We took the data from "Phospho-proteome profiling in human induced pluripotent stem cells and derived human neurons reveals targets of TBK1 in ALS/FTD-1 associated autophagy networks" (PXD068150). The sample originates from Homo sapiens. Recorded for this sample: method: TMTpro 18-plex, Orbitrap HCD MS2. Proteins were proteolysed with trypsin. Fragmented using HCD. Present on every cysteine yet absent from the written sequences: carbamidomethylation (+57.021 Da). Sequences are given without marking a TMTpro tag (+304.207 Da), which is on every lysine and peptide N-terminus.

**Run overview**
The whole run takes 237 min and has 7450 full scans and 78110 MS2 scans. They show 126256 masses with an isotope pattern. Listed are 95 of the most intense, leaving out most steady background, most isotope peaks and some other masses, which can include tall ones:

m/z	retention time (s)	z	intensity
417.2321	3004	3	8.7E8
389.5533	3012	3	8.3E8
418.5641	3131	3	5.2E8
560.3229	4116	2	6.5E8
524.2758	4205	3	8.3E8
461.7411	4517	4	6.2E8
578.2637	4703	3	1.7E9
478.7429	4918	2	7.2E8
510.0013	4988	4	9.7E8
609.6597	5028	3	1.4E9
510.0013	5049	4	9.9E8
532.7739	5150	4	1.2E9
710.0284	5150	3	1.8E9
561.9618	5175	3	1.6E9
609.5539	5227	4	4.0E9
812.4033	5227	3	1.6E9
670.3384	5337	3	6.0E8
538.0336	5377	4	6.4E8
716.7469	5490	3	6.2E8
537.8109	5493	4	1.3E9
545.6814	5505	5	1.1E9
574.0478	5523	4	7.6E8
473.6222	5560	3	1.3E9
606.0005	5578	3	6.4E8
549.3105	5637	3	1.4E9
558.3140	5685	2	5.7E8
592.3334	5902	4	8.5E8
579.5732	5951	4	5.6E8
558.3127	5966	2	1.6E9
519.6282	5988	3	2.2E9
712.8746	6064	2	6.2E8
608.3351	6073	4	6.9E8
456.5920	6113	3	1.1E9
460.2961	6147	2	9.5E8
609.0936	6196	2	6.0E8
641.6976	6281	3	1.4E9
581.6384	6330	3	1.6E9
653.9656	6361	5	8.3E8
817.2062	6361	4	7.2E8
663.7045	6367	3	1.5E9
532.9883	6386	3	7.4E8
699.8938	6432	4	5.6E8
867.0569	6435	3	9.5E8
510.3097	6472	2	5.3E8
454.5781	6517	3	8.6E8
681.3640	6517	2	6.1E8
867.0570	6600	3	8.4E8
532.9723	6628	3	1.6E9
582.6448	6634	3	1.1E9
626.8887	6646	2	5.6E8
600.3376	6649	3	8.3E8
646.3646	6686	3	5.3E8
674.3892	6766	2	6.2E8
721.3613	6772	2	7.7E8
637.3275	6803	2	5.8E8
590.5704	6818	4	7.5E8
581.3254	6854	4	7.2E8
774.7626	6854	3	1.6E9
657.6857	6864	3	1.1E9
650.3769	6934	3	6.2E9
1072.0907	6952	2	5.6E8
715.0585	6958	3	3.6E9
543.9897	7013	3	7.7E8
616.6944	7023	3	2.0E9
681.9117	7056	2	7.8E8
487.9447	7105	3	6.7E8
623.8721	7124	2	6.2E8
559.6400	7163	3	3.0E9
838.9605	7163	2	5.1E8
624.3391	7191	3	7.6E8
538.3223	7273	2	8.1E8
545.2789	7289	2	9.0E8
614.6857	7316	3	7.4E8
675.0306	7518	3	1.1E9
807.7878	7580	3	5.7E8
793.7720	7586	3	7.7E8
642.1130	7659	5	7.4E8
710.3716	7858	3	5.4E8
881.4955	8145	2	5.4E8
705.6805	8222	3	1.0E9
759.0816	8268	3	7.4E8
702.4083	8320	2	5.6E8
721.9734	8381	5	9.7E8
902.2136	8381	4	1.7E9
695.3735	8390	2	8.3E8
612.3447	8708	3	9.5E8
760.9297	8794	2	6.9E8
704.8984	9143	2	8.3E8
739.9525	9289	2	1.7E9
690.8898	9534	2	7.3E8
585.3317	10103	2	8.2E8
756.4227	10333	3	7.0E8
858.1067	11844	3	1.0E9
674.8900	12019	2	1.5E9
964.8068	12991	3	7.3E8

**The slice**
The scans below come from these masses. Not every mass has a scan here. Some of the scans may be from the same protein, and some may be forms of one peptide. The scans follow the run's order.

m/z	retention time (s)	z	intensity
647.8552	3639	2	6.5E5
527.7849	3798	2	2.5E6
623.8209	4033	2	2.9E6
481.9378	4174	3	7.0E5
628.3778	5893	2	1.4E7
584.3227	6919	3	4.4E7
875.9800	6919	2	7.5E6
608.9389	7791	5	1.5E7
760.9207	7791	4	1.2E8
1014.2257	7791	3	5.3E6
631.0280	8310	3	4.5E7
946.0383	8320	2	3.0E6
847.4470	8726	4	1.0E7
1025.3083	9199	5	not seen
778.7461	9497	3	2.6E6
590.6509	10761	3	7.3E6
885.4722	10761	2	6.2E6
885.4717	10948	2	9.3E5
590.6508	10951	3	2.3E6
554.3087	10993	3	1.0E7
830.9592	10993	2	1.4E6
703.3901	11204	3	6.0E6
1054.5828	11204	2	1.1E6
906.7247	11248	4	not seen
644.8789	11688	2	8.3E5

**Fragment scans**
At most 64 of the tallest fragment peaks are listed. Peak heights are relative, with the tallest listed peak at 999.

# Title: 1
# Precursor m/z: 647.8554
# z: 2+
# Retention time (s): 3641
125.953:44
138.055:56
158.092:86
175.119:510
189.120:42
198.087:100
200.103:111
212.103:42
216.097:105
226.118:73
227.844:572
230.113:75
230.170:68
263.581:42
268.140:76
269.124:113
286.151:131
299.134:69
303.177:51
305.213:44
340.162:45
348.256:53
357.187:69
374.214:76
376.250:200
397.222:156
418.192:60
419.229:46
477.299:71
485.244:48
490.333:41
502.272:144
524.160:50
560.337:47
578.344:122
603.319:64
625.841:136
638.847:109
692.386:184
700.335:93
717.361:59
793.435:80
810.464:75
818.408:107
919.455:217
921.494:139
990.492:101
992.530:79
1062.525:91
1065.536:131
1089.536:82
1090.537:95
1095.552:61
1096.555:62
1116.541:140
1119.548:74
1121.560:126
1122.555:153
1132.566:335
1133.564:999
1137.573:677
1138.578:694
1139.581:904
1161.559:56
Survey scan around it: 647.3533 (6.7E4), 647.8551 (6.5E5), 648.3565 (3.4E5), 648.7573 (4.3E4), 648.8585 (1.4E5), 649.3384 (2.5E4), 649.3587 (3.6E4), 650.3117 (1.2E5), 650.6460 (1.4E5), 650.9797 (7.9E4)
Proposed peptide: ATTNTQAQR
Probability: 99%
Protein: Serine protease FAM111A (FAM111A, Q96PZ2)
What each peak is: 175.12 (y1) | 919.46 (y8) | 376.25 (b1) | 692.39 (b4) | 502.27 (y4) | 921.49 (b6) | 286.15 (y2-NH3) | 578.34 (b3) | 638.85 (precursor-H2O++) | 818.41 (y7) | 700.34 (y6-NH3) | 158.09 (y1-NH3) | 793.44 (b5) | 992.53 (b7) | 374.21 (y3) | 477.30 (b2) | 357.19 (y3-NH3) | 603.32 (y5) | 418.19 (int. TTNT) | 717.36 (y6) | 348.26 (a1) | 303.18 (y2) | 485.24 (y4-NH3) | 560.34 (b3-H2O) | 305.21 (cleaved tag)

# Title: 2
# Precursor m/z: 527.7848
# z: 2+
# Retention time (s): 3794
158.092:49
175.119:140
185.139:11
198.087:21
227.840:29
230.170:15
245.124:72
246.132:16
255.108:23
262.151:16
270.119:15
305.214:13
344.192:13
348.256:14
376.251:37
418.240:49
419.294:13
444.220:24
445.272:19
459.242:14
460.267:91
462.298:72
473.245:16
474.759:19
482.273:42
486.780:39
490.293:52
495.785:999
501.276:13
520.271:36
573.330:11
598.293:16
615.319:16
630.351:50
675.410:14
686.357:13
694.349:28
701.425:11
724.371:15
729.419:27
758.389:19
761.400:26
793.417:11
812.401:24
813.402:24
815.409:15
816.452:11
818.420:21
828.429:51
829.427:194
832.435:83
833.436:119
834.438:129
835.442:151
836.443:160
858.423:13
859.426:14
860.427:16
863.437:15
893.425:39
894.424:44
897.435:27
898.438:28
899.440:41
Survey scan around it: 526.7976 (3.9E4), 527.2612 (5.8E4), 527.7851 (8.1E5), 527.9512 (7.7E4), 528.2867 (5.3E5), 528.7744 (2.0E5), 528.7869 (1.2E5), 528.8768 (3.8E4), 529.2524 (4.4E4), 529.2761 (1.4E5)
Proposed peptide: ANM[+15.9949]GVSR
Probability: 99%
Protein: TBC1 domain family member 13 (TBC1D13, Q9NVG8)
What each peak is: 495.79 (precursor-CH4SO++) | 175.12 (y1) | 462.30 (a2) | 245.12 (y2-NH3) | 490.29 (b2) | 630.35 (b4-CH4SO) | 418.24 (y4) | 158.09 (y1-NH3) | 376.25 (b1) | 694.35 (b4) | 729.42 (b5-CH4SO) | 615.32 (y6-CH4SO) | 262.15 (y2) | 348.26 (a1) | 305.21 (cleaved tag) | 501.28 (y5-CH4SO) | 344.19 (y3-NH3) | 816.45 (b6-CH4SO) | 793.42 (b5) | 573.33 (b3-CH4SO)

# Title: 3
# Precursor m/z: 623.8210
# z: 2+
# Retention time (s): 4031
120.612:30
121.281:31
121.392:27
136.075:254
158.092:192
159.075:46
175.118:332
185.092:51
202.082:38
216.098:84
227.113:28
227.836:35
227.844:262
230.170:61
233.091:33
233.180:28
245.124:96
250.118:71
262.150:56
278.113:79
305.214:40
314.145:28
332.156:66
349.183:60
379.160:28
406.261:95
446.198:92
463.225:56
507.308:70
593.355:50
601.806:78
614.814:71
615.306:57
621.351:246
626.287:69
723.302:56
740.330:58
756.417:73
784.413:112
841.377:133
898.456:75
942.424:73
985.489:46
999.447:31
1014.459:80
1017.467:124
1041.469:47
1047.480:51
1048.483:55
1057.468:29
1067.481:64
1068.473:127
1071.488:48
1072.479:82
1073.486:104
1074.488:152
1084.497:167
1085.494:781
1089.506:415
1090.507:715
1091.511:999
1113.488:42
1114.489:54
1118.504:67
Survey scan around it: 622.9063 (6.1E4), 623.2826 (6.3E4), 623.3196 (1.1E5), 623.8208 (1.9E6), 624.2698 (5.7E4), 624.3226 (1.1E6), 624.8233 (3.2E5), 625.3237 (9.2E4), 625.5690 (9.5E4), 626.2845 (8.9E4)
Proposed peptide: TTNYNSSR
Probability: 99%
Protein: Polyadenylate-binding protein 2 (PABPN1, Q86U42) (or a close relative)
What each peak is: 175.12 (y1) | 136.08 (immonium Y) | 621.35 (b3) | 158.09 (y1-NH3) | 841.38 (y7) | 784.41 (b4) | 245.12 (y2-NH3) | 406.26 (b1) | 446.20 (y4-NH3) | 898.46 (b5) | 756.42 (a4) | 614.81 (precursor-H2O++) | 507.31 (b2) | 626.29 (y5) | 332.16 (y3-NH3) | 349.18 (y3) | 740.33 (y6) | 615.31 (precursor-NH3++) | 262.15 (y2) | 463.23 (y4) | 723.30 (y6-NH3) | 593.36 (a3) | 985.49 (b6) | 305.21 (cleaved tag) | 379.16 (int. TNY)

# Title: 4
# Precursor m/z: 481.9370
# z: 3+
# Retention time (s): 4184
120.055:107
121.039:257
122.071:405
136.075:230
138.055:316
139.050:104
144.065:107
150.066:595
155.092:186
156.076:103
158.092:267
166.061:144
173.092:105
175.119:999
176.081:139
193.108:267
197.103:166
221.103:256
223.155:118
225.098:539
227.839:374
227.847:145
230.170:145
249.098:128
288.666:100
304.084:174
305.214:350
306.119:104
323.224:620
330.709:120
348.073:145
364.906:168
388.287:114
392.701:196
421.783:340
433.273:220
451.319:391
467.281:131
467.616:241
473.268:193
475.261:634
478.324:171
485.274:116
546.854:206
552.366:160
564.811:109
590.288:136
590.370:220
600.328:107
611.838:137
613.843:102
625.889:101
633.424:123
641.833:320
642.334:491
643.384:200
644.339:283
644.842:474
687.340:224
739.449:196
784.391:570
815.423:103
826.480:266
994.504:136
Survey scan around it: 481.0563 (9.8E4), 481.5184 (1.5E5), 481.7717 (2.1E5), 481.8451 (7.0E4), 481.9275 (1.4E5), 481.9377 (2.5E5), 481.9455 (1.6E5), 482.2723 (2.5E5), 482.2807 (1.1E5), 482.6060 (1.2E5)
Proposed peptide: QARPPDASAAR
Probability: 99%
Protein: Isoform 3 of Protein Wiz (WIZ, O95785-3) (or a close relative)
What each peak is: 175.12 (y1) | 475.26 (y5) | 784.39 (y8) | 305.21 (cleaved tag) | 158.09 (y1-NH3) | 687.34 (y7) | 433.27 (b1) | 643.38 (b3-NH3) | 392.70 (y8++) | 739.45 (b4-H2O) | 590.29 (y6) | 994.50 (y10-NH3) | 330.71 (b3++) | 485.27 (b6++)

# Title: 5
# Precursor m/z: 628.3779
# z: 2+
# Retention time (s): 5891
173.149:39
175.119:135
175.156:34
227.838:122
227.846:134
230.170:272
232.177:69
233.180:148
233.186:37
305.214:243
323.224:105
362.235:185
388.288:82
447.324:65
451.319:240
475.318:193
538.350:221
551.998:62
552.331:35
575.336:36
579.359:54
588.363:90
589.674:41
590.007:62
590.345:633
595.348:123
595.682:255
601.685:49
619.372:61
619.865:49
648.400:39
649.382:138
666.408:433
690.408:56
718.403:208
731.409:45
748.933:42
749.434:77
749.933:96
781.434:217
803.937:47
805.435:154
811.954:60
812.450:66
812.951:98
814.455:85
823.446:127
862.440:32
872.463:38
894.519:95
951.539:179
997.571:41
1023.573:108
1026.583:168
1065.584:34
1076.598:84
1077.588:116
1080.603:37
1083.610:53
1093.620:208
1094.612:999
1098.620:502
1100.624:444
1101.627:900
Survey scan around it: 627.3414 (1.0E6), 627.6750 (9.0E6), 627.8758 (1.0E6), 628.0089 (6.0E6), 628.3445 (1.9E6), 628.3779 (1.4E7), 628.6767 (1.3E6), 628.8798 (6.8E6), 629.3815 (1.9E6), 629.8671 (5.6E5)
Proposed peptide: GLGEGSK
Probability: 30%
Other possibilities: anything else (confidence 70%)
Protein: Mitogen-activated protein kinase kinase kinase 10 (MAP3K10, Q02779), if the peptide is right
What each peak is: 305.21 (cleaved tag) | 451.32 (y1) | 538.35 (y2) | 781.43 (y5) | 718.40 (b5) | 475.32 (b2) | 362.24 (b1) | 805.44 (b6) | 894.52 (y6) | 447.32 (a2) | 619.37 (precursor-H2O++) | 690.41 (a5) | 619.87 (precursor-NH3++)

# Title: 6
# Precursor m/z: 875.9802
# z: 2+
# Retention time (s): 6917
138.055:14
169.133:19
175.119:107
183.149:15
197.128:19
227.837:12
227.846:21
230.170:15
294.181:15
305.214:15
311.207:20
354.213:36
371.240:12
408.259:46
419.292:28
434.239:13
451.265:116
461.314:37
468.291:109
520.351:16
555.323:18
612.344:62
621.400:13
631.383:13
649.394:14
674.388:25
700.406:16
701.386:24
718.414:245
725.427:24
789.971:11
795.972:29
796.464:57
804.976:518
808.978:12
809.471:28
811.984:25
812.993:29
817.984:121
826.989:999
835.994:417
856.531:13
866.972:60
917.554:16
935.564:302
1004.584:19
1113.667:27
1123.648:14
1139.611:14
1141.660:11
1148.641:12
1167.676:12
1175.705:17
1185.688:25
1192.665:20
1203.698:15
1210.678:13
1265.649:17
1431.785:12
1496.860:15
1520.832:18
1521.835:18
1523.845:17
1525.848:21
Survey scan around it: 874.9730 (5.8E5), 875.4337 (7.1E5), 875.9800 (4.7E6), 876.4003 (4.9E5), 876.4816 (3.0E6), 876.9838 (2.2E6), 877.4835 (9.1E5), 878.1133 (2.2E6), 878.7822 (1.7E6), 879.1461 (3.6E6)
Proposed peptide: RSTS[+79.9663]PIIGSPPVR
Probability: 98%
Protein: Protein PAT1 homolog 1 (PATL1, Q86TB9)
What each peak is: 826.99 (precursor-H3PO4++) | 935.56 (y9) | 718.41 (b4-H3PO4) | 451.27 (y4-NH3) | 468.29 (y4) | 175.12 (y1) | 612.34 (y6) | 866.97 (precursor-H2O++) | 461.31 (b1) | 354.21 (y3-NH3) | 1185.69 (b9-H3PO4) | 725.43 (y7) | 1192.67 (y12-H3PO4) | 169.13 (int. PV-CO) | 1004.58 (y10-H3PO4) | 197.13 (int. PV) | 555.32 (y5) | 1265.65 (b9-H2O) | 520.35 (a2) | 917.55 (y9-H2O) | 294.18 (int. PPV) | 305.21 (cleaved tag) | 649.39 (b3) | 1139.61 (b7) | 621.40 (a3) | 631.38 (b3-H2O) | 371.24 (y3)

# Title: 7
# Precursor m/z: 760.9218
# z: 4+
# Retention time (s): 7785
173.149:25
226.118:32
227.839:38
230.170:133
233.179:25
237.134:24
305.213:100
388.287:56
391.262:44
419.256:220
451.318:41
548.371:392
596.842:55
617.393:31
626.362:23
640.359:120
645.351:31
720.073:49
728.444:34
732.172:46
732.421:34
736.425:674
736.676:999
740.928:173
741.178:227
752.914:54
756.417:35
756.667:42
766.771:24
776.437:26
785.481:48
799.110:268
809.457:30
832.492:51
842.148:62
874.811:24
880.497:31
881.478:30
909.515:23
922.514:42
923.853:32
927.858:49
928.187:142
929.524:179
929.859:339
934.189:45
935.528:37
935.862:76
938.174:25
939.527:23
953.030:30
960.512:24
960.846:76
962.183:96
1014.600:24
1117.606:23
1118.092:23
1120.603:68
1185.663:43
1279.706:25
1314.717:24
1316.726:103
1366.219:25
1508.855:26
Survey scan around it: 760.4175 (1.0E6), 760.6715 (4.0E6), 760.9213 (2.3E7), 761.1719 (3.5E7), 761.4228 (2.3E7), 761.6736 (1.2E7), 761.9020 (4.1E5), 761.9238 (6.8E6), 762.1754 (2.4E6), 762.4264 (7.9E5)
Proposed peptide: NPEDKSPQLSLSPRPAS[+79.9663]PK
Probability: 98%
Protein: Isoform 3 of Protein Wiz (WIZ, O95785-3) (or a close relative)
What each peak is: 736.68 (precursor-H3PO4++++ M+1) | 736.43 (precursor-H3PO4++++) | 548.37 (y2) | 419.26 (b1) | 640.36 (b6++) | 305.21 (cleaved tag) | 596.84 (b5++) | 752.91 (b8++) | 832.49 (y13-H3PO4++) | 720.07 (b14+++) | 785.48 (y5-H3PO4) | 391.26 (a1) | 756.67 (precursor-NH3++++) | 451.32 (y1) | 756.42 (precursor-H2O++++) | 732.42 (int. DKSP) | 617.39 (y3-H3PO4) | 645.35 (b3) | 809.46 (b9++) | 953.03 (b12++) | 881.48 (y13++) | 1279.71 (b6) | 874.81 (y18+++) | 909.52 (b11++)

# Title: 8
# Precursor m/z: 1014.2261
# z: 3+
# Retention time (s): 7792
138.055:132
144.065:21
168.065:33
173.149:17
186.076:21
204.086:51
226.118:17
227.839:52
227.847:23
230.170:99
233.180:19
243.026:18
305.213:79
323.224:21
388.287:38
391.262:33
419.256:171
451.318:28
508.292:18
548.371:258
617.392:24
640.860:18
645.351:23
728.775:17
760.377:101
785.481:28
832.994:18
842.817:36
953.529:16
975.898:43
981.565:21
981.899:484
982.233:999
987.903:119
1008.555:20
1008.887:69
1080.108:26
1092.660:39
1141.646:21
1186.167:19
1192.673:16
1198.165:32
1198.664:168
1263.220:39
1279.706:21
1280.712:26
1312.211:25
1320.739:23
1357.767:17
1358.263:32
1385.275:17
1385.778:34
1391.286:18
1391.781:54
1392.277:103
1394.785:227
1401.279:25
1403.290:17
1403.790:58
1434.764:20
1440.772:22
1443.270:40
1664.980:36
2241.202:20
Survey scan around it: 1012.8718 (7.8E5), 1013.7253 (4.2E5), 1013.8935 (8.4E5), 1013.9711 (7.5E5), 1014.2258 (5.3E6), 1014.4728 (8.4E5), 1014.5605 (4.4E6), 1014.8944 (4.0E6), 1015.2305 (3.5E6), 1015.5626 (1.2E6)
The same neutral mass as scan 7, at another charge and at about the same time. Shared peaks include that scan's b1, b3, b6, y1 and y2.
Proposed peptide: NPEDKSPQLSLSPRPAS[+79.9663]PK
Probability: 85%
Other possibilities: NPEDKSPQLSLS[+79.9663]PRPASPK (confidence 10%)
Same sequence; the site is what is uncertain.
Protein: Isoform 3 of Protein Wiz (WIZ, O95785-3) (or a close relative)
What each peak is (first sequence): 548.37 (y2) | 419.26 (b1) | 1198.66 (y16++) | 760.38 (b4) | 305.21 (cleaved tag) | 1008.89 (precursor-NH3+++ M+1) | 391.26 (a1) | 1198.17 (b17-H3PO4++) | 785.48 (y5-H3PO4) | 451.32 (y1) | 1280.71 (b6 M+1) | 617.39 (y3-H3PO4) | 645.35 (b3) | 1279.71 (b6) | 981.57 (precursor-H3PO4+++) | 1008.56 (precursor-NH3+++) | 1192.67 (b5)

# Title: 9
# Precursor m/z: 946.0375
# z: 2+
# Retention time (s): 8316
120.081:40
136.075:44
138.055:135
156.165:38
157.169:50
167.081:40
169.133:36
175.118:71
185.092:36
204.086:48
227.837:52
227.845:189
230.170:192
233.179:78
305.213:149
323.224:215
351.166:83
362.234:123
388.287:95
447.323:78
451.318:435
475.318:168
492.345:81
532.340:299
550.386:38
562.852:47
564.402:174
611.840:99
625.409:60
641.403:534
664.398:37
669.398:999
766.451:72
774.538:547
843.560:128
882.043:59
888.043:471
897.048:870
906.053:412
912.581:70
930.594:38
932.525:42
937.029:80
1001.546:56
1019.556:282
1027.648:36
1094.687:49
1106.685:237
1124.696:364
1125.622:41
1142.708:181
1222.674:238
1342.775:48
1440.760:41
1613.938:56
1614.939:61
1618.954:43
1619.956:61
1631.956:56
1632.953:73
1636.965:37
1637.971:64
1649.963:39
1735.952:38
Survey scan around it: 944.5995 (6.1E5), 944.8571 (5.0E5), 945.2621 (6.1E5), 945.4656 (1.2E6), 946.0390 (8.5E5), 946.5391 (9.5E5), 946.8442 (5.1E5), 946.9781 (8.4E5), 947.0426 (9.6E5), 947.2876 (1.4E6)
Proposed peptide: GLGHPPSS[+79.9663]PLLK
Probability: 95%
Protein: Isoform 3 of Protein Wiz (WIZ, O95785-3) (or a close relative)
What each peak is: 669.40 (b4) | 897.05 (precursor-H3PO4++) | 774.54 (y4) | 641.40 (a4) | 451.32 (y1) | 1124.70 (y8-H3PO4) | 532.34 (b3) | 1019.56 (b8-H3PO4) | 1222.67 (y8) | 564.40 (y2) | 475.32 (b2) | 305.21 (cleaved tag) | 843.56 (y5-H3PO4) | 362.23 (b1) | 611.84 (y8++) | 937.03 (precursor-H2O++) | 447.32 (a2) | 766.45 (b5) | 1342.78 (b11-H3PO4) | 562.85 (y8-H3PO4++) | 932.53 (b7-H2O) | 1440.76 (b11) | 1125.62 (y7) | 167.08 (int. PS-H2O) | 930.59 (y6-H3PO4) | 185.09 (int. PS) | 1027.65 (y7-H3PO4)

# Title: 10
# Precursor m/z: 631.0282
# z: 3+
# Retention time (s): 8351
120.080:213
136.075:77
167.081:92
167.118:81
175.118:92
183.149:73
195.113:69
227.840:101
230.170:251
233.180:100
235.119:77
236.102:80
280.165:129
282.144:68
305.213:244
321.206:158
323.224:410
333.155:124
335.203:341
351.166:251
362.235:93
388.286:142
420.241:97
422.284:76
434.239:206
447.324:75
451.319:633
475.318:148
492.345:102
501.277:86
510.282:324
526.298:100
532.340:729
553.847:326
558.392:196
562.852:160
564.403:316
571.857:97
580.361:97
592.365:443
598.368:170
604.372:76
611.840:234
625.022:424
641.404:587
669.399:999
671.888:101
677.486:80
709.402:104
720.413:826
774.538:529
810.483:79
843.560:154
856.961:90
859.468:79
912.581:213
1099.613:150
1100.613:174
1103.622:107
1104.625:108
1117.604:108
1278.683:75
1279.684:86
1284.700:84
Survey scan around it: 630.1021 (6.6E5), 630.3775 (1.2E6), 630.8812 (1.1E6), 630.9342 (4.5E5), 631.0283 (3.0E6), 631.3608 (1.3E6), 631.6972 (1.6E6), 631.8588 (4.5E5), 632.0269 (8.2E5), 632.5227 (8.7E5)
The same neutral mass as scan 9, at another charge. Recurring here: that scan's b1, b2, b3, b4, y1, y2, y4 and y8++.
Proposed peptide: GLGHPPSS[+79.9663]PLLK
Probability: 95%
Protein: Isoform 3 of Protein Wiz (WIZ, O95785-3) (or a close relative)
What each peak is: 669.40 (b4) | 532.34 (b3) | 451.32 (y1) | 641.40 (a4) | 774.54 (y4) | 625.02 (precursor-H2O+++) | 335.20 (b4++) | 510.28 (b8-H3PO4++) | 564.40 (y2) | 305.21 (cleaved tag) | 611.84 (y8++) | 598.37 (precursor-H3PO4+++) | 562.85 (y8-H3PO4++) | 843.56 (y5-H3PO4) | 475.32 (b2) | 671.89 (b11-H3PO4++) | 362.24 (b1) | 167.12 (int. PP-CO) | 677.49 (y3) | 235.12 (int. HP) | 422.28 (y5-H3PO4++) | 447.32 (a2) | 195.11 (int. PP) | 282.14 (int. PPS)

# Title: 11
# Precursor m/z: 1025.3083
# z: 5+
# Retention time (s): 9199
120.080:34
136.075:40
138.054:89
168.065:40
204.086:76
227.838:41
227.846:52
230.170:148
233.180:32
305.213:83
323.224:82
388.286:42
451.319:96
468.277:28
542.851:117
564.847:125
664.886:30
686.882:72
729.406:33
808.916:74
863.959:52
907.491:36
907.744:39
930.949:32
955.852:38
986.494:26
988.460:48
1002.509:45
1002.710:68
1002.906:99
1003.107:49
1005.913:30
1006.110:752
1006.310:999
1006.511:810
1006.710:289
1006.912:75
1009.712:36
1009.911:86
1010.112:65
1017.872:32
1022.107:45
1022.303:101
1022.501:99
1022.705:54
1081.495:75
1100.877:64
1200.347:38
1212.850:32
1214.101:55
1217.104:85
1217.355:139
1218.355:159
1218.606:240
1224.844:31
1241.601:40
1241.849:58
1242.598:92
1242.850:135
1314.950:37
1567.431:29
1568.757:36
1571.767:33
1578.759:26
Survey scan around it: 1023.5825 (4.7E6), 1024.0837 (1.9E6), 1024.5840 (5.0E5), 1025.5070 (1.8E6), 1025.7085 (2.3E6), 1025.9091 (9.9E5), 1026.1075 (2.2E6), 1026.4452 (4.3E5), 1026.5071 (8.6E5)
Proposed peptide: no reliable match

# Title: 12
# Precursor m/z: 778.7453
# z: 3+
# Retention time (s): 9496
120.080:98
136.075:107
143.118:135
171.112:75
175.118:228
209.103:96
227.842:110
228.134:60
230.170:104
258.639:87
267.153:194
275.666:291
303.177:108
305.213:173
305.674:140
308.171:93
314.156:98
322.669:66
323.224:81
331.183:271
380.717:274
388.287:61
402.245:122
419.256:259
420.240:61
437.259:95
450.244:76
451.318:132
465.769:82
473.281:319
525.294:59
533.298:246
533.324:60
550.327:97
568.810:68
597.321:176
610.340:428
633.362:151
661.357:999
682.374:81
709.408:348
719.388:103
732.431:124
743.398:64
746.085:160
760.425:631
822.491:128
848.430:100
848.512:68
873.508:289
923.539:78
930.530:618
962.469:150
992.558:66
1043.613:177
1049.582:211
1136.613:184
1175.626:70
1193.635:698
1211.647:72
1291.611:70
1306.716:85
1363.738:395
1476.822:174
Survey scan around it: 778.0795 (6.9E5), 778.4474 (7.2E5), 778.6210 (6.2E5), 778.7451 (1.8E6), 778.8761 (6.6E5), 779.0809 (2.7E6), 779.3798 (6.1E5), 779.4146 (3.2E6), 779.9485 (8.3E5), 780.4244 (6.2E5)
Proposed peptide: NNQVLGIGSGS[+79.9663]TIVHAVQR
Probability: 95%
Protein: Ribose-5-phosphate isomerase (RPIA, P49247)
What each peak is: 661.36 (b3) | 1193.64 (y12-H3PO4) | 760.43 (b4) | 930.53 (b6) | 610.34 (y5) | 1363.74 (y14-H3PO4) | 709.41 (y6) | 473.28 (y4) | 873.51 (b5) | 419.26 (b1) | 533.30 (b2) | 175.12 (y1) | 1049.58 (y10-H3PO4) | 1136.61 (y11-H3PO4) | 1043.61 (b7) | 597.32 (y12-H3PO4++) | 1476.82 (y15-H3PO4) | 305.21 (cleaved tag) | 746.09 (precursor-H3PO4+++) | 633.36 (a3) | 305.67 (y5++) | 143.12 (int. LG-CO) | 822.49 (y7) | 732.43 (a4) | 402.25 (y3) | 303.18 (y2) | 209.10 (int. HA) | 308.17 (int. VHA) | 1306.72 (y13-H3PO4) | 682.37 (y14-H3PO4++) | 923.54 (y8) | 171.11 (int. LG) | 1291.61 (y12) | 568.81 (y11-H3PO4++) | 992.56 (y9-H3PO4) | 743.40 (b4-NH3) | 228.13 (int. QV) | 525.29 (y10-H3PO4++)

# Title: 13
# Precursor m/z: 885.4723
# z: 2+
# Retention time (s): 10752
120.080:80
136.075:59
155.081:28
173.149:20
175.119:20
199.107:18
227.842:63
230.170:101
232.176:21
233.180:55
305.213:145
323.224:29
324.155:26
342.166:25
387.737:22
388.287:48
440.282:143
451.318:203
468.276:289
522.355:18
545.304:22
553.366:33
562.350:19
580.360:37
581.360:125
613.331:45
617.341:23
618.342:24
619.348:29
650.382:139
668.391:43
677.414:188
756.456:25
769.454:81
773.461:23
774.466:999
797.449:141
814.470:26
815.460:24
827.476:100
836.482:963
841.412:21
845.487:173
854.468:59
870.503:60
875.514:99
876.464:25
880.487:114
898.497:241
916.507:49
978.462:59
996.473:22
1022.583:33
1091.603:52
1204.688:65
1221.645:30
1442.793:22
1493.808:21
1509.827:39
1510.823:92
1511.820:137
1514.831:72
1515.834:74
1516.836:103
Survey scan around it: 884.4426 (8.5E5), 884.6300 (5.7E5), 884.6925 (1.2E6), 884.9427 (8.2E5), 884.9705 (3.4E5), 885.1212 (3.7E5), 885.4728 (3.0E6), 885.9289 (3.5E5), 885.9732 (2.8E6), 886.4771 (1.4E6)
Proposed peptide: YLS[+79.9663]FTPPEK
Probability: 98%
Protein: Serine/threonine-protein kinase PAK 2 (PAK2, Q13177)
What each peak is: 774.47 (y4) | 836.48 (precursor-H3PO4++) | 468.28 (b1) | 898.50 (b5-H3PO4) | 451.32 (y1) | 677.41 (y3) | 305.21 (cleaved tag) | 440.28 (a1) | 797.45 (b4-H3PO4) | 650.38 (b3-H3PO4) | 581.36 (b2) | 875.51 (y5) | 120.08 (immonium F) | 1204.69 (y8-H3PO4) | 136.08 (immonium Y) | 978.46 (b5-H2O) | 1091.60 (y7-H3PO4) | 580.36 (y2) | 553.37 (a2) | 1022.58 (y6) | 1221.65 (b8-H3PO4) | 324.16 (int. PPE) | 756.46 (y4-H2O) | 876.46 (precursor-H2O++) | 387.74 (y4++) | 996.47 (b5) | 562.35 (y2-H2O) | 199.11 (int. TP)

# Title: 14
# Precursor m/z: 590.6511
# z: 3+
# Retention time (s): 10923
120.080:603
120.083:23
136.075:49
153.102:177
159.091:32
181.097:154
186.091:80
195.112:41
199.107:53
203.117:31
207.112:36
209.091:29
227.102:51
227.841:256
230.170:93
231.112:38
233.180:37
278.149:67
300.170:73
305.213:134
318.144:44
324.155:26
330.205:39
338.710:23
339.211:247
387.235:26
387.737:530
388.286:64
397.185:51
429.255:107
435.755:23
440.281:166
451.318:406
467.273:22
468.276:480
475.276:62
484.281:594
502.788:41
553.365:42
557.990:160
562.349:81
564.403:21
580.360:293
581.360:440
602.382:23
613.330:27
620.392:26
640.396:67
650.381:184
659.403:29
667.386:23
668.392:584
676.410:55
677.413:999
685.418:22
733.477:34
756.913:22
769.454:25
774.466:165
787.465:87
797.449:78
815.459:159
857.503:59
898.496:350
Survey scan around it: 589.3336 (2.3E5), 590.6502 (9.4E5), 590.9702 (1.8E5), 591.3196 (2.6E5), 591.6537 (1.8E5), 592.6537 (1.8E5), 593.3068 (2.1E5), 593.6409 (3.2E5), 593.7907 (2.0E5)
Same neutral mass as scan 13, at another charge, but 3 min later. A modification may sit on another residue here, which would move the fragments between the two sites. Shared peaks include scan 13's b1, b2, y1, y2, y3, y4 and y4++.
Proposed peptide: YLSFT[+79.9663]PPEK
Probability: 99%
Protein: Serine/threonine-protein kinase PAK 2 (PAK2, Q13177)
What each peak is: 677.41 (y3) | 120.08 (immonium F) | 668.39 (b3) | 387.74 (y4++) | 468.28 (b1) | 581.36 (b2) | 451.32 (y1) | 898.50 (b5-H3PO4) | 580.36 (y2) | 339.21 (y3++) | 650.38 (b3-H2O) | 440.28 (a1) | 774.47 (y4) | 557.99 (precursor-H3PO4+++) | 815.46 (b4) | 305.21 (cleaved tag) | 429.26 (y5-H3PO4++) | 787.47 (a4) | 562.35 (y2-H2O) | 797.45 (b4-H2O) | 640.40 (a3) | 857.50 (y5-H3PO4) | 199.11 (int. PE-CO) | 227.10 (int. PE) | 136.08 (immonium Y) | 553.37 (a2) | 195.11 (int. PP) | 502.79 (y6-H3PO4++) | 330.21 (y3-H2O++) | 659.40 (y3-H2O) | 209.09 (int. PE-H2O) | 324.16 (int. PPE)

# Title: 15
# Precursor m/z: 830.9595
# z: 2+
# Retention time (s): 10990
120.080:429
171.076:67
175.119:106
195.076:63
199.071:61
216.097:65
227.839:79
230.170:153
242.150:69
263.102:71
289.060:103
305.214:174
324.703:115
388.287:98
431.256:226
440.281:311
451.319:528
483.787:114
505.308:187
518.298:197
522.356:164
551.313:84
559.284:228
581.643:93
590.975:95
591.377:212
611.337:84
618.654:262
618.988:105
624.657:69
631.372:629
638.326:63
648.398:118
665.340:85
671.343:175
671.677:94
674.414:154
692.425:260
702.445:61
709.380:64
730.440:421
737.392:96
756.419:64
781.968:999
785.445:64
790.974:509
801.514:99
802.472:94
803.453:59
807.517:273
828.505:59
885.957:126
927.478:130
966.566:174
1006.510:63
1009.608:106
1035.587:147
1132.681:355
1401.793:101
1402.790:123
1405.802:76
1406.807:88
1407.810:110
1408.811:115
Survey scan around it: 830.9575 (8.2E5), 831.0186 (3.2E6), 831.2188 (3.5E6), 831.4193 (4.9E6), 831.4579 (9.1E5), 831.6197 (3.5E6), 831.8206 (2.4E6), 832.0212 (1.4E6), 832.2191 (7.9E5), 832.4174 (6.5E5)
Proposed peptide: GS[+79.9663]PIDVLHGLIR
Probability: 90%
Protein: Isoform 3 of Protein Wiz (WIZ, O95785-3)
What each peak is: 781.97 (precursor-H3PO4++) | 1132.68 (y10) | 807.52 (y7) | 431.26 (b2-H3PO4) | 305.21 (cleaved tag) | 175.12 (y1) | 756.42 (b5-H3PO4)

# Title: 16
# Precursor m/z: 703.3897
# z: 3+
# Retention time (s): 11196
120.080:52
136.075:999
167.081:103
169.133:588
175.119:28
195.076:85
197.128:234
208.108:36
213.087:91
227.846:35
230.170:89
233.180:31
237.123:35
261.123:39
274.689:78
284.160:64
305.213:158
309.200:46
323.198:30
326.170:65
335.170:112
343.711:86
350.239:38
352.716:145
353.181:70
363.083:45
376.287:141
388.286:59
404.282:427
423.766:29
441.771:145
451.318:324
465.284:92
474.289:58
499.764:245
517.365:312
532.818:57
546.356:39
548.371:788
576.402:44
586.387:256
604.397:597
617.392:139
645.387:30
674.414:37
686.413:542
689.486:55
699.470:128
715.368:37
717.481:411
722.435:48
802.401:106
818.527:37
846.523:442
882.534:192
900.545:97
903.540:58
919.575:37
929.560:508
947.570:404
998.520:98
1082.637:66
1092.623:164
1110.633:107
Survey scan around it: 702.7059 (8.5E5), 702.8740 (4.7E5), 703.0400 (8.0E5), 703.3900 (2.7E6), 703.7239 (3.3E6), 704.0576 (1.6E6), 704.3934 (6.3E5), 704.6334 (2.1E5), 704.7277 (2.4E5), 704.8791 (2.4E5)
Proposed peptide: VLSLETYPVSS[+79.9663]PK
Probability: 99%
Protein: Polyamine-transporting ATPase 13A3 (ATP13A3, Q9H7F0)
What each peak is: 136.08 (immonium Y) | 548.37 (y2) | 604.40 (b3) | 169.13 (int. PV-CO) | 929.56 (b6-H2O) | 846.52 (b5) | 404.28 (b1) | 717.48 (b4) | 947.57 (b6) | 451.32 (y1) | 517.37 (b2) | 586.39 (b3-H2O) | 499.76 (y6++) | 197.13 (int. PV) | 1092.62 (b7-H2O) | 305.21 (cleaved tag) | 352.72 (y4-H3PO4++) | 376.29 (a1) | 617.39 (y3-H3PO4) | 699.47 (b4-H2O) | 1110.63 (b7) | 802.40 (y4) | 998.52 (y6) | 900.55 (y6-H3PO4) | 274.69 (y2++) | 1082.64 (a7) | 284.16 (int. PVS) | 689.49 (a4) | 309.20 (y3-H3PO4++) | 576.40 (a3) | 261.12 (int. YP) | 818.53 (a5) | 715.37 (y3) | 919.58 (a6)

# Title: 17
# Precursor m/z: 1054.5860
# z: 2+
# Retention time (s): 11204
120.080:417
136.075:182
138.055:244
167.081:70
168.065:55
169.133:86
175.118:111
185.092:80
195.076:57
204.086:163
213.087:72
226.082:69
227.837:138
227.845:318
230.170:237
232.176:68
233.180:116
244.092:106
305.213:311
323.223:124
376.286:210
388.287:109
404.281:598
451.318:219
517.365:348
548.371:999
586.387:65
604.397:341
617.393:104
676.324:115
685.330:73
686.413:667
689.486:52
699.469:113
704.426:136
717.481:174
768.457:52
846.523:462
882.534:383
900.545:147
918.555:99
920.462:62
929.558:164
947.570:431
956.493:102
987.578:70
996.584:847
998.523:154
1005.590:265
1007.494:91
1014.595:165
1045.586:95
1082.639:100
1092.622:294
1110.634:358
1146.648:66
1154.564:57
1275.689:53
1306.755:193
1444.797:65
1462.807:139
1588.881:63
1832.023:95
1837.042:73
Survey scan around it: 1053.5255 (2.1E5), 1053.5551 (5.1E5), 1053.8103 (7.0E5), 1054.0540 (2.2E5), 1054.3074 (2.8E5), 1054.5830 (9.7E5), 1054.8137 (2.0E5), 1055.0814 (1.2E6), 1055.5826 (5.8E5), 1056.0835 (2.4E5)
Same neutral mass as scan 16, in a different charge state and at about the same time. Shared peaks include that scan's b3, b4, b5, b6, b7, y1, y2 and y6.
Proposed peptide: VLSLETYPVSS[+79.9663]PK
Probability: 85%
Other possibilities: anything else (confidence 15%)
Protein: Polyamine-transporting ATPase 13A3 (ATP13A3, Q9H7F0)
What each peak is: 548.37 (y2) | 404.28 (b1) | 846.52 (b5) | 947.57 (b6) | 1110.63 (b7) | 517.37 (b2) | 604.40 (b3) | 305.21 (cleaved tag) | 1092.62 (b7-H2O) | 1005.59 (precursor-H3PO4++) | 451.32 (y1) | 376.29 (a1) | 1306.76 (b9) | 136.08 (immonium Y) | 717.48 (b4) | 929.56 (b6-H2O) | 998.52 (y6) | 900.55 (y6-H3PO4) | 1462.81 (b11-H3PO4) | 704.43 (y4-H3PO4) | 699.47 (b4-H2O) | 617.39 (y3-H3PO4) | 1082.64 (a7) | 586.39 (b3-H2O) | 689.49 (a4)

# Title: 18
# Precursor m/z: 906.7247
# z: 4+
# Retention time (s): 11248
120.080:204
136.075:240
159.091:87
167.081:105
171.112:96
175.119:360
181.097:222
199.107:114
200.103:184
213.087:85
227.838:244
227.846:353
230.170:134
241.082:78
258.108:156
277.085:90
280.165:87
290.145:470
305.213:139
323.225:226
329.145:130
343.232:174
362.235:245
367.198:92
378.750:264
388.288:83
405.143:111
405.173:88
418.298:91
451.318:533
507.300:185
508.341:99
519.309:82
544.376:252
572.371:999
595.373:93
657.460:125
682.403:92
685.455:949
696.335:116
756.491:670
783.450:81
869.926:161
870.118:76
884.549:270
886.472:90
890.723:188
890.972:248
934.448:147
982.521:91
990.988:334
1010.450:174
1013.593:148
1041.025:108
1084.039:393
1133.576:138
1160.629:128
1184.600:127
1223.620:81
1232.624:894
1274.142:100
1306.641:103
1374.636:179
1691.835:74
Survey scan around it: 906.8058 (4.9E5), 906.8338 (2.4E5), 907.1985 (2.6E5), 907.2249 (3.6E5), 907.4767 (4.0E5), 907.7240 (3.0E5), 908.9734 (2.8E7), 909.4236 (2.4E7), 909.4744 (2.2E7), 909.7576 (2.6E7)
Proposed peptide: GPLLAQEM[+15.9949]PTVSVLEYALPQRPPQGPEDDR
Probability: 99%
Protein: Protein PAT1 homolog 1 (PATL1, Q86TB9)
What each peak is: 572.37 (b3) | 685.46 (b4) | 1232.62 (y22++) | 756.49 (b5) | 290.15 (y2) | 1084.04 (y19++) | 175.12 (y1) | 990.99 (y17++) | 884.55 (b6) | 544.38 (a3) | 890.97 (precursor-CH4SO++++ M+1) | 362.24 (b1) | 136.08 (immonium Y) | 181.10 (int. PT-H2O) | 890.72 (precursor-CH4SO++++) | 200.10 (int. AQ) | 1374.64 (y12-NH3) | 1010.45 (y9) | 869.93 (y15++) | 258.11 (int. QE) | 1013.59 (b7) | 934.45 (y16++) | 305.21 (cleaved tag) | 1133.58 (y20++) | 329.15 (int. AQE) | 1160.63 (b8) | 657.46 (a4) | 696.34 (y12++) | 199.11 (int. PT) | 405.14 (int. QEM[+15.9949]) | 171.11 (int. PT-CO) | 277.09 (int. EM[+15.9949]) | 405.17 (y3) | 1223.62 (y22-H2O++)

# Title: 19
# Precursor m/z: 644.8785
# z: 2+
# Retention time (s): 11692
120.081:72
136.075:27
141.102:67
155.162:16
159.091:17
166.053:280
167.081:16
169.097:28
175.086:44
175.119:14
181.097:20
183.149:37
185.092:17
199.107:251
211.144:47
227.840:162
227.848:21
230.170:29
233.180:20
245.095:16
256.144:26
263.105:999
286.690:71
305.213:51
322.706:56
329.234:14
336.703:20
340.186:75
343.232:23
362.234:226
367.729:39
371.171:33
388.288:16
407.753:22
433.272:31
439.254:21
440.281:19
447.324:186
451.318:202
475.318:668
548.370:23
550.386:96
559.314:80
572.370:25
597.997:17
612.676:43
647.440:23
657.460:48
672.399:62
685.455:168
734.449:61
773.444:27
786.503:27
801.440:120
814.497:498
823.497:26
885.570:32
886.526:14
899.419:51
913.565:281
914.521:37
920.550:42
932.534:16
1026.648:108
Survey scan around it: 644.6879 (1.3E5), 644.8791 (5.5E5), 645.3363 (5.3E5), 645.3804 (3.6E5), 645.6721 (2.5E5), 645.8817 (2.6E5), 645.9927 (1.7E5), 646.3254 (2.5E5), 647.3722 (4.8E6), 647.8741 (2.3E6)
Proposed peptide: GIPIEVIPM[+15.9949]
Probability: 99%
Protein: Ribose-5-phosphate isomerase (RPIA, P49247)
What each peak is: 263.11 (y2) | 475.32 (b2) | 814.50 (b5) | 913.57 (b6) | 166.05 (y1) | 199.11 (y2-CH4SO) | 362.23 (b1) | 447.32 (a2) | 685.46 (b4) | 1026.65 (b7) | 340.19 (int. PIE) | 305.21 (cleaved tag) | 657.46 (a4) | 211.14 (int. IP) | 183.15 (int. IP-CO) | 885.57 (a6) | 786.50 (a5) | 572.37 (b3) | 439.25 (int. PIEV) | 245.10 (y2-H2O)

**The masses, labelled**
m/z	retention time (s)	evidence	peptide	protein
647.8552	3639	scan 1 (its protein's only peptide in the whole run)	ATTNTQAQR	FAM111A (rests on one peptide)
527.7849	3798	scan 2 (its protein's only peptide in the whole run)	ANM[+15.9949]GVSR	TBC1D13 (rests on one peptide)
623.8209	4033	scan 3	TTNYNSSR	PABPN1 (or a close relative)
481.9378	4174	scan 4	QARPPDASAAR	WIZ (or a close relative)
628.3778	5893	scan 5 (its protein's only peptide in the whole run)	GLGEGSK (only a guess)	MAP3K10, if the peptide is right (rests on one peptide)
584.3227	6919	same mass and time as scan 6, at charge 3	RSTS[+79.9663]PIIGSPPVR	PATL1
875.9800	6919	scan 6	RSTS[+79.9663]PIIGSPPVR	PATL1
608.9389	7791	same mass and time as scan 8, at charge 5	NPEDKSPQLSLSPRPAS[+79.9663]PK (site uncertain)	WIZ (or a close relative)
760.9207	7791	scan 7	NPEDKSPQLSLSPRPAS[+79.9663]PK	WIZ (or a close relative)
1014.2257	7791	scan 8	NPEDKSPQLSLSPRPAS[+79.9663]PK (site uncertain)	WIZ (or a close relative)
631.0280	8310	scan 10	GLGHPPSS[+79.9663]PLLK	WIZ (or a close relative)
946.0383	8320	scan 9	GLGHPPSS[+79.9663]PLLK	WIZ (or a close relative)
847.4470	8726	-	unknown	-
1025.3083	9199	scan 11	unknown	-
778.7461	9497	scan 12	NNQVLGIGSGS[+79.9663]TIVHAVQR	RPIA
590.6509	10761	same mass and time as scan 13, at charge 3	YLS[+79.9663]FTPPEK	PAK2
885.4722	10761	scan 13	YLS[+79.9663]FTPPEK	PAK2
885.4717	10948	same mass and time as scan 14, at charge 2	YLSFT[+79.9663]PPEK	PAK2
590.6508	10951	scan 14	YLSFT[+79.9663]PPEK	PAK2
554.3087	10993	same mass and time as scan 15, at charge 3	GS[+79.9663]PIDVLHGLIR	WIZ
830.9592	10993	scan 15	GS[+79.9663]PIDVLHGLIR	WIZ
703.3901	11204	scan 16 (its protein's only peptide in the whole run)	VLSLETYPVSS[+79.9663]PK	ATP13A3 (rests on one peptide)
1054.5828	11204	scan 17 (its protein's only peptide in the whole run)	VLSLETYPVSS[+79.9663]PK	ATP13A3 (rests on one peptide)
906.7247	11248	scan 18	GPLLAQEM[+15.9949]PTVSVLEYALPQRPPQGPEDDR	PATL1
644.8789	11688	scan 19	GIPIEVIPM[+15.9949]	RPIA

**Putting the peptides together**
- Scans 4, 7, 8, 9, 10 and 15: 4 peptides of Isoform 3 of Protein Wiz (WIZ, O95785-3). These scans cover residues 157-168, 182-200, 259-270 and 853-863 of its 965 residues. 3 of the peptides could also come from a close relative.
- Scans 6 and 18: 2 peptides of Protein PAT1 homolog 1 (PATL1, Q86TB9). These scans cover residues 137-166 and 176-188 of its 770 residues.
- Scans 12 and 19: 2 peptides of Ribose-5-phosphate isomerase (RPIA, P49247). These scans cover residues 96-114 and 212-220 of its 311 residues.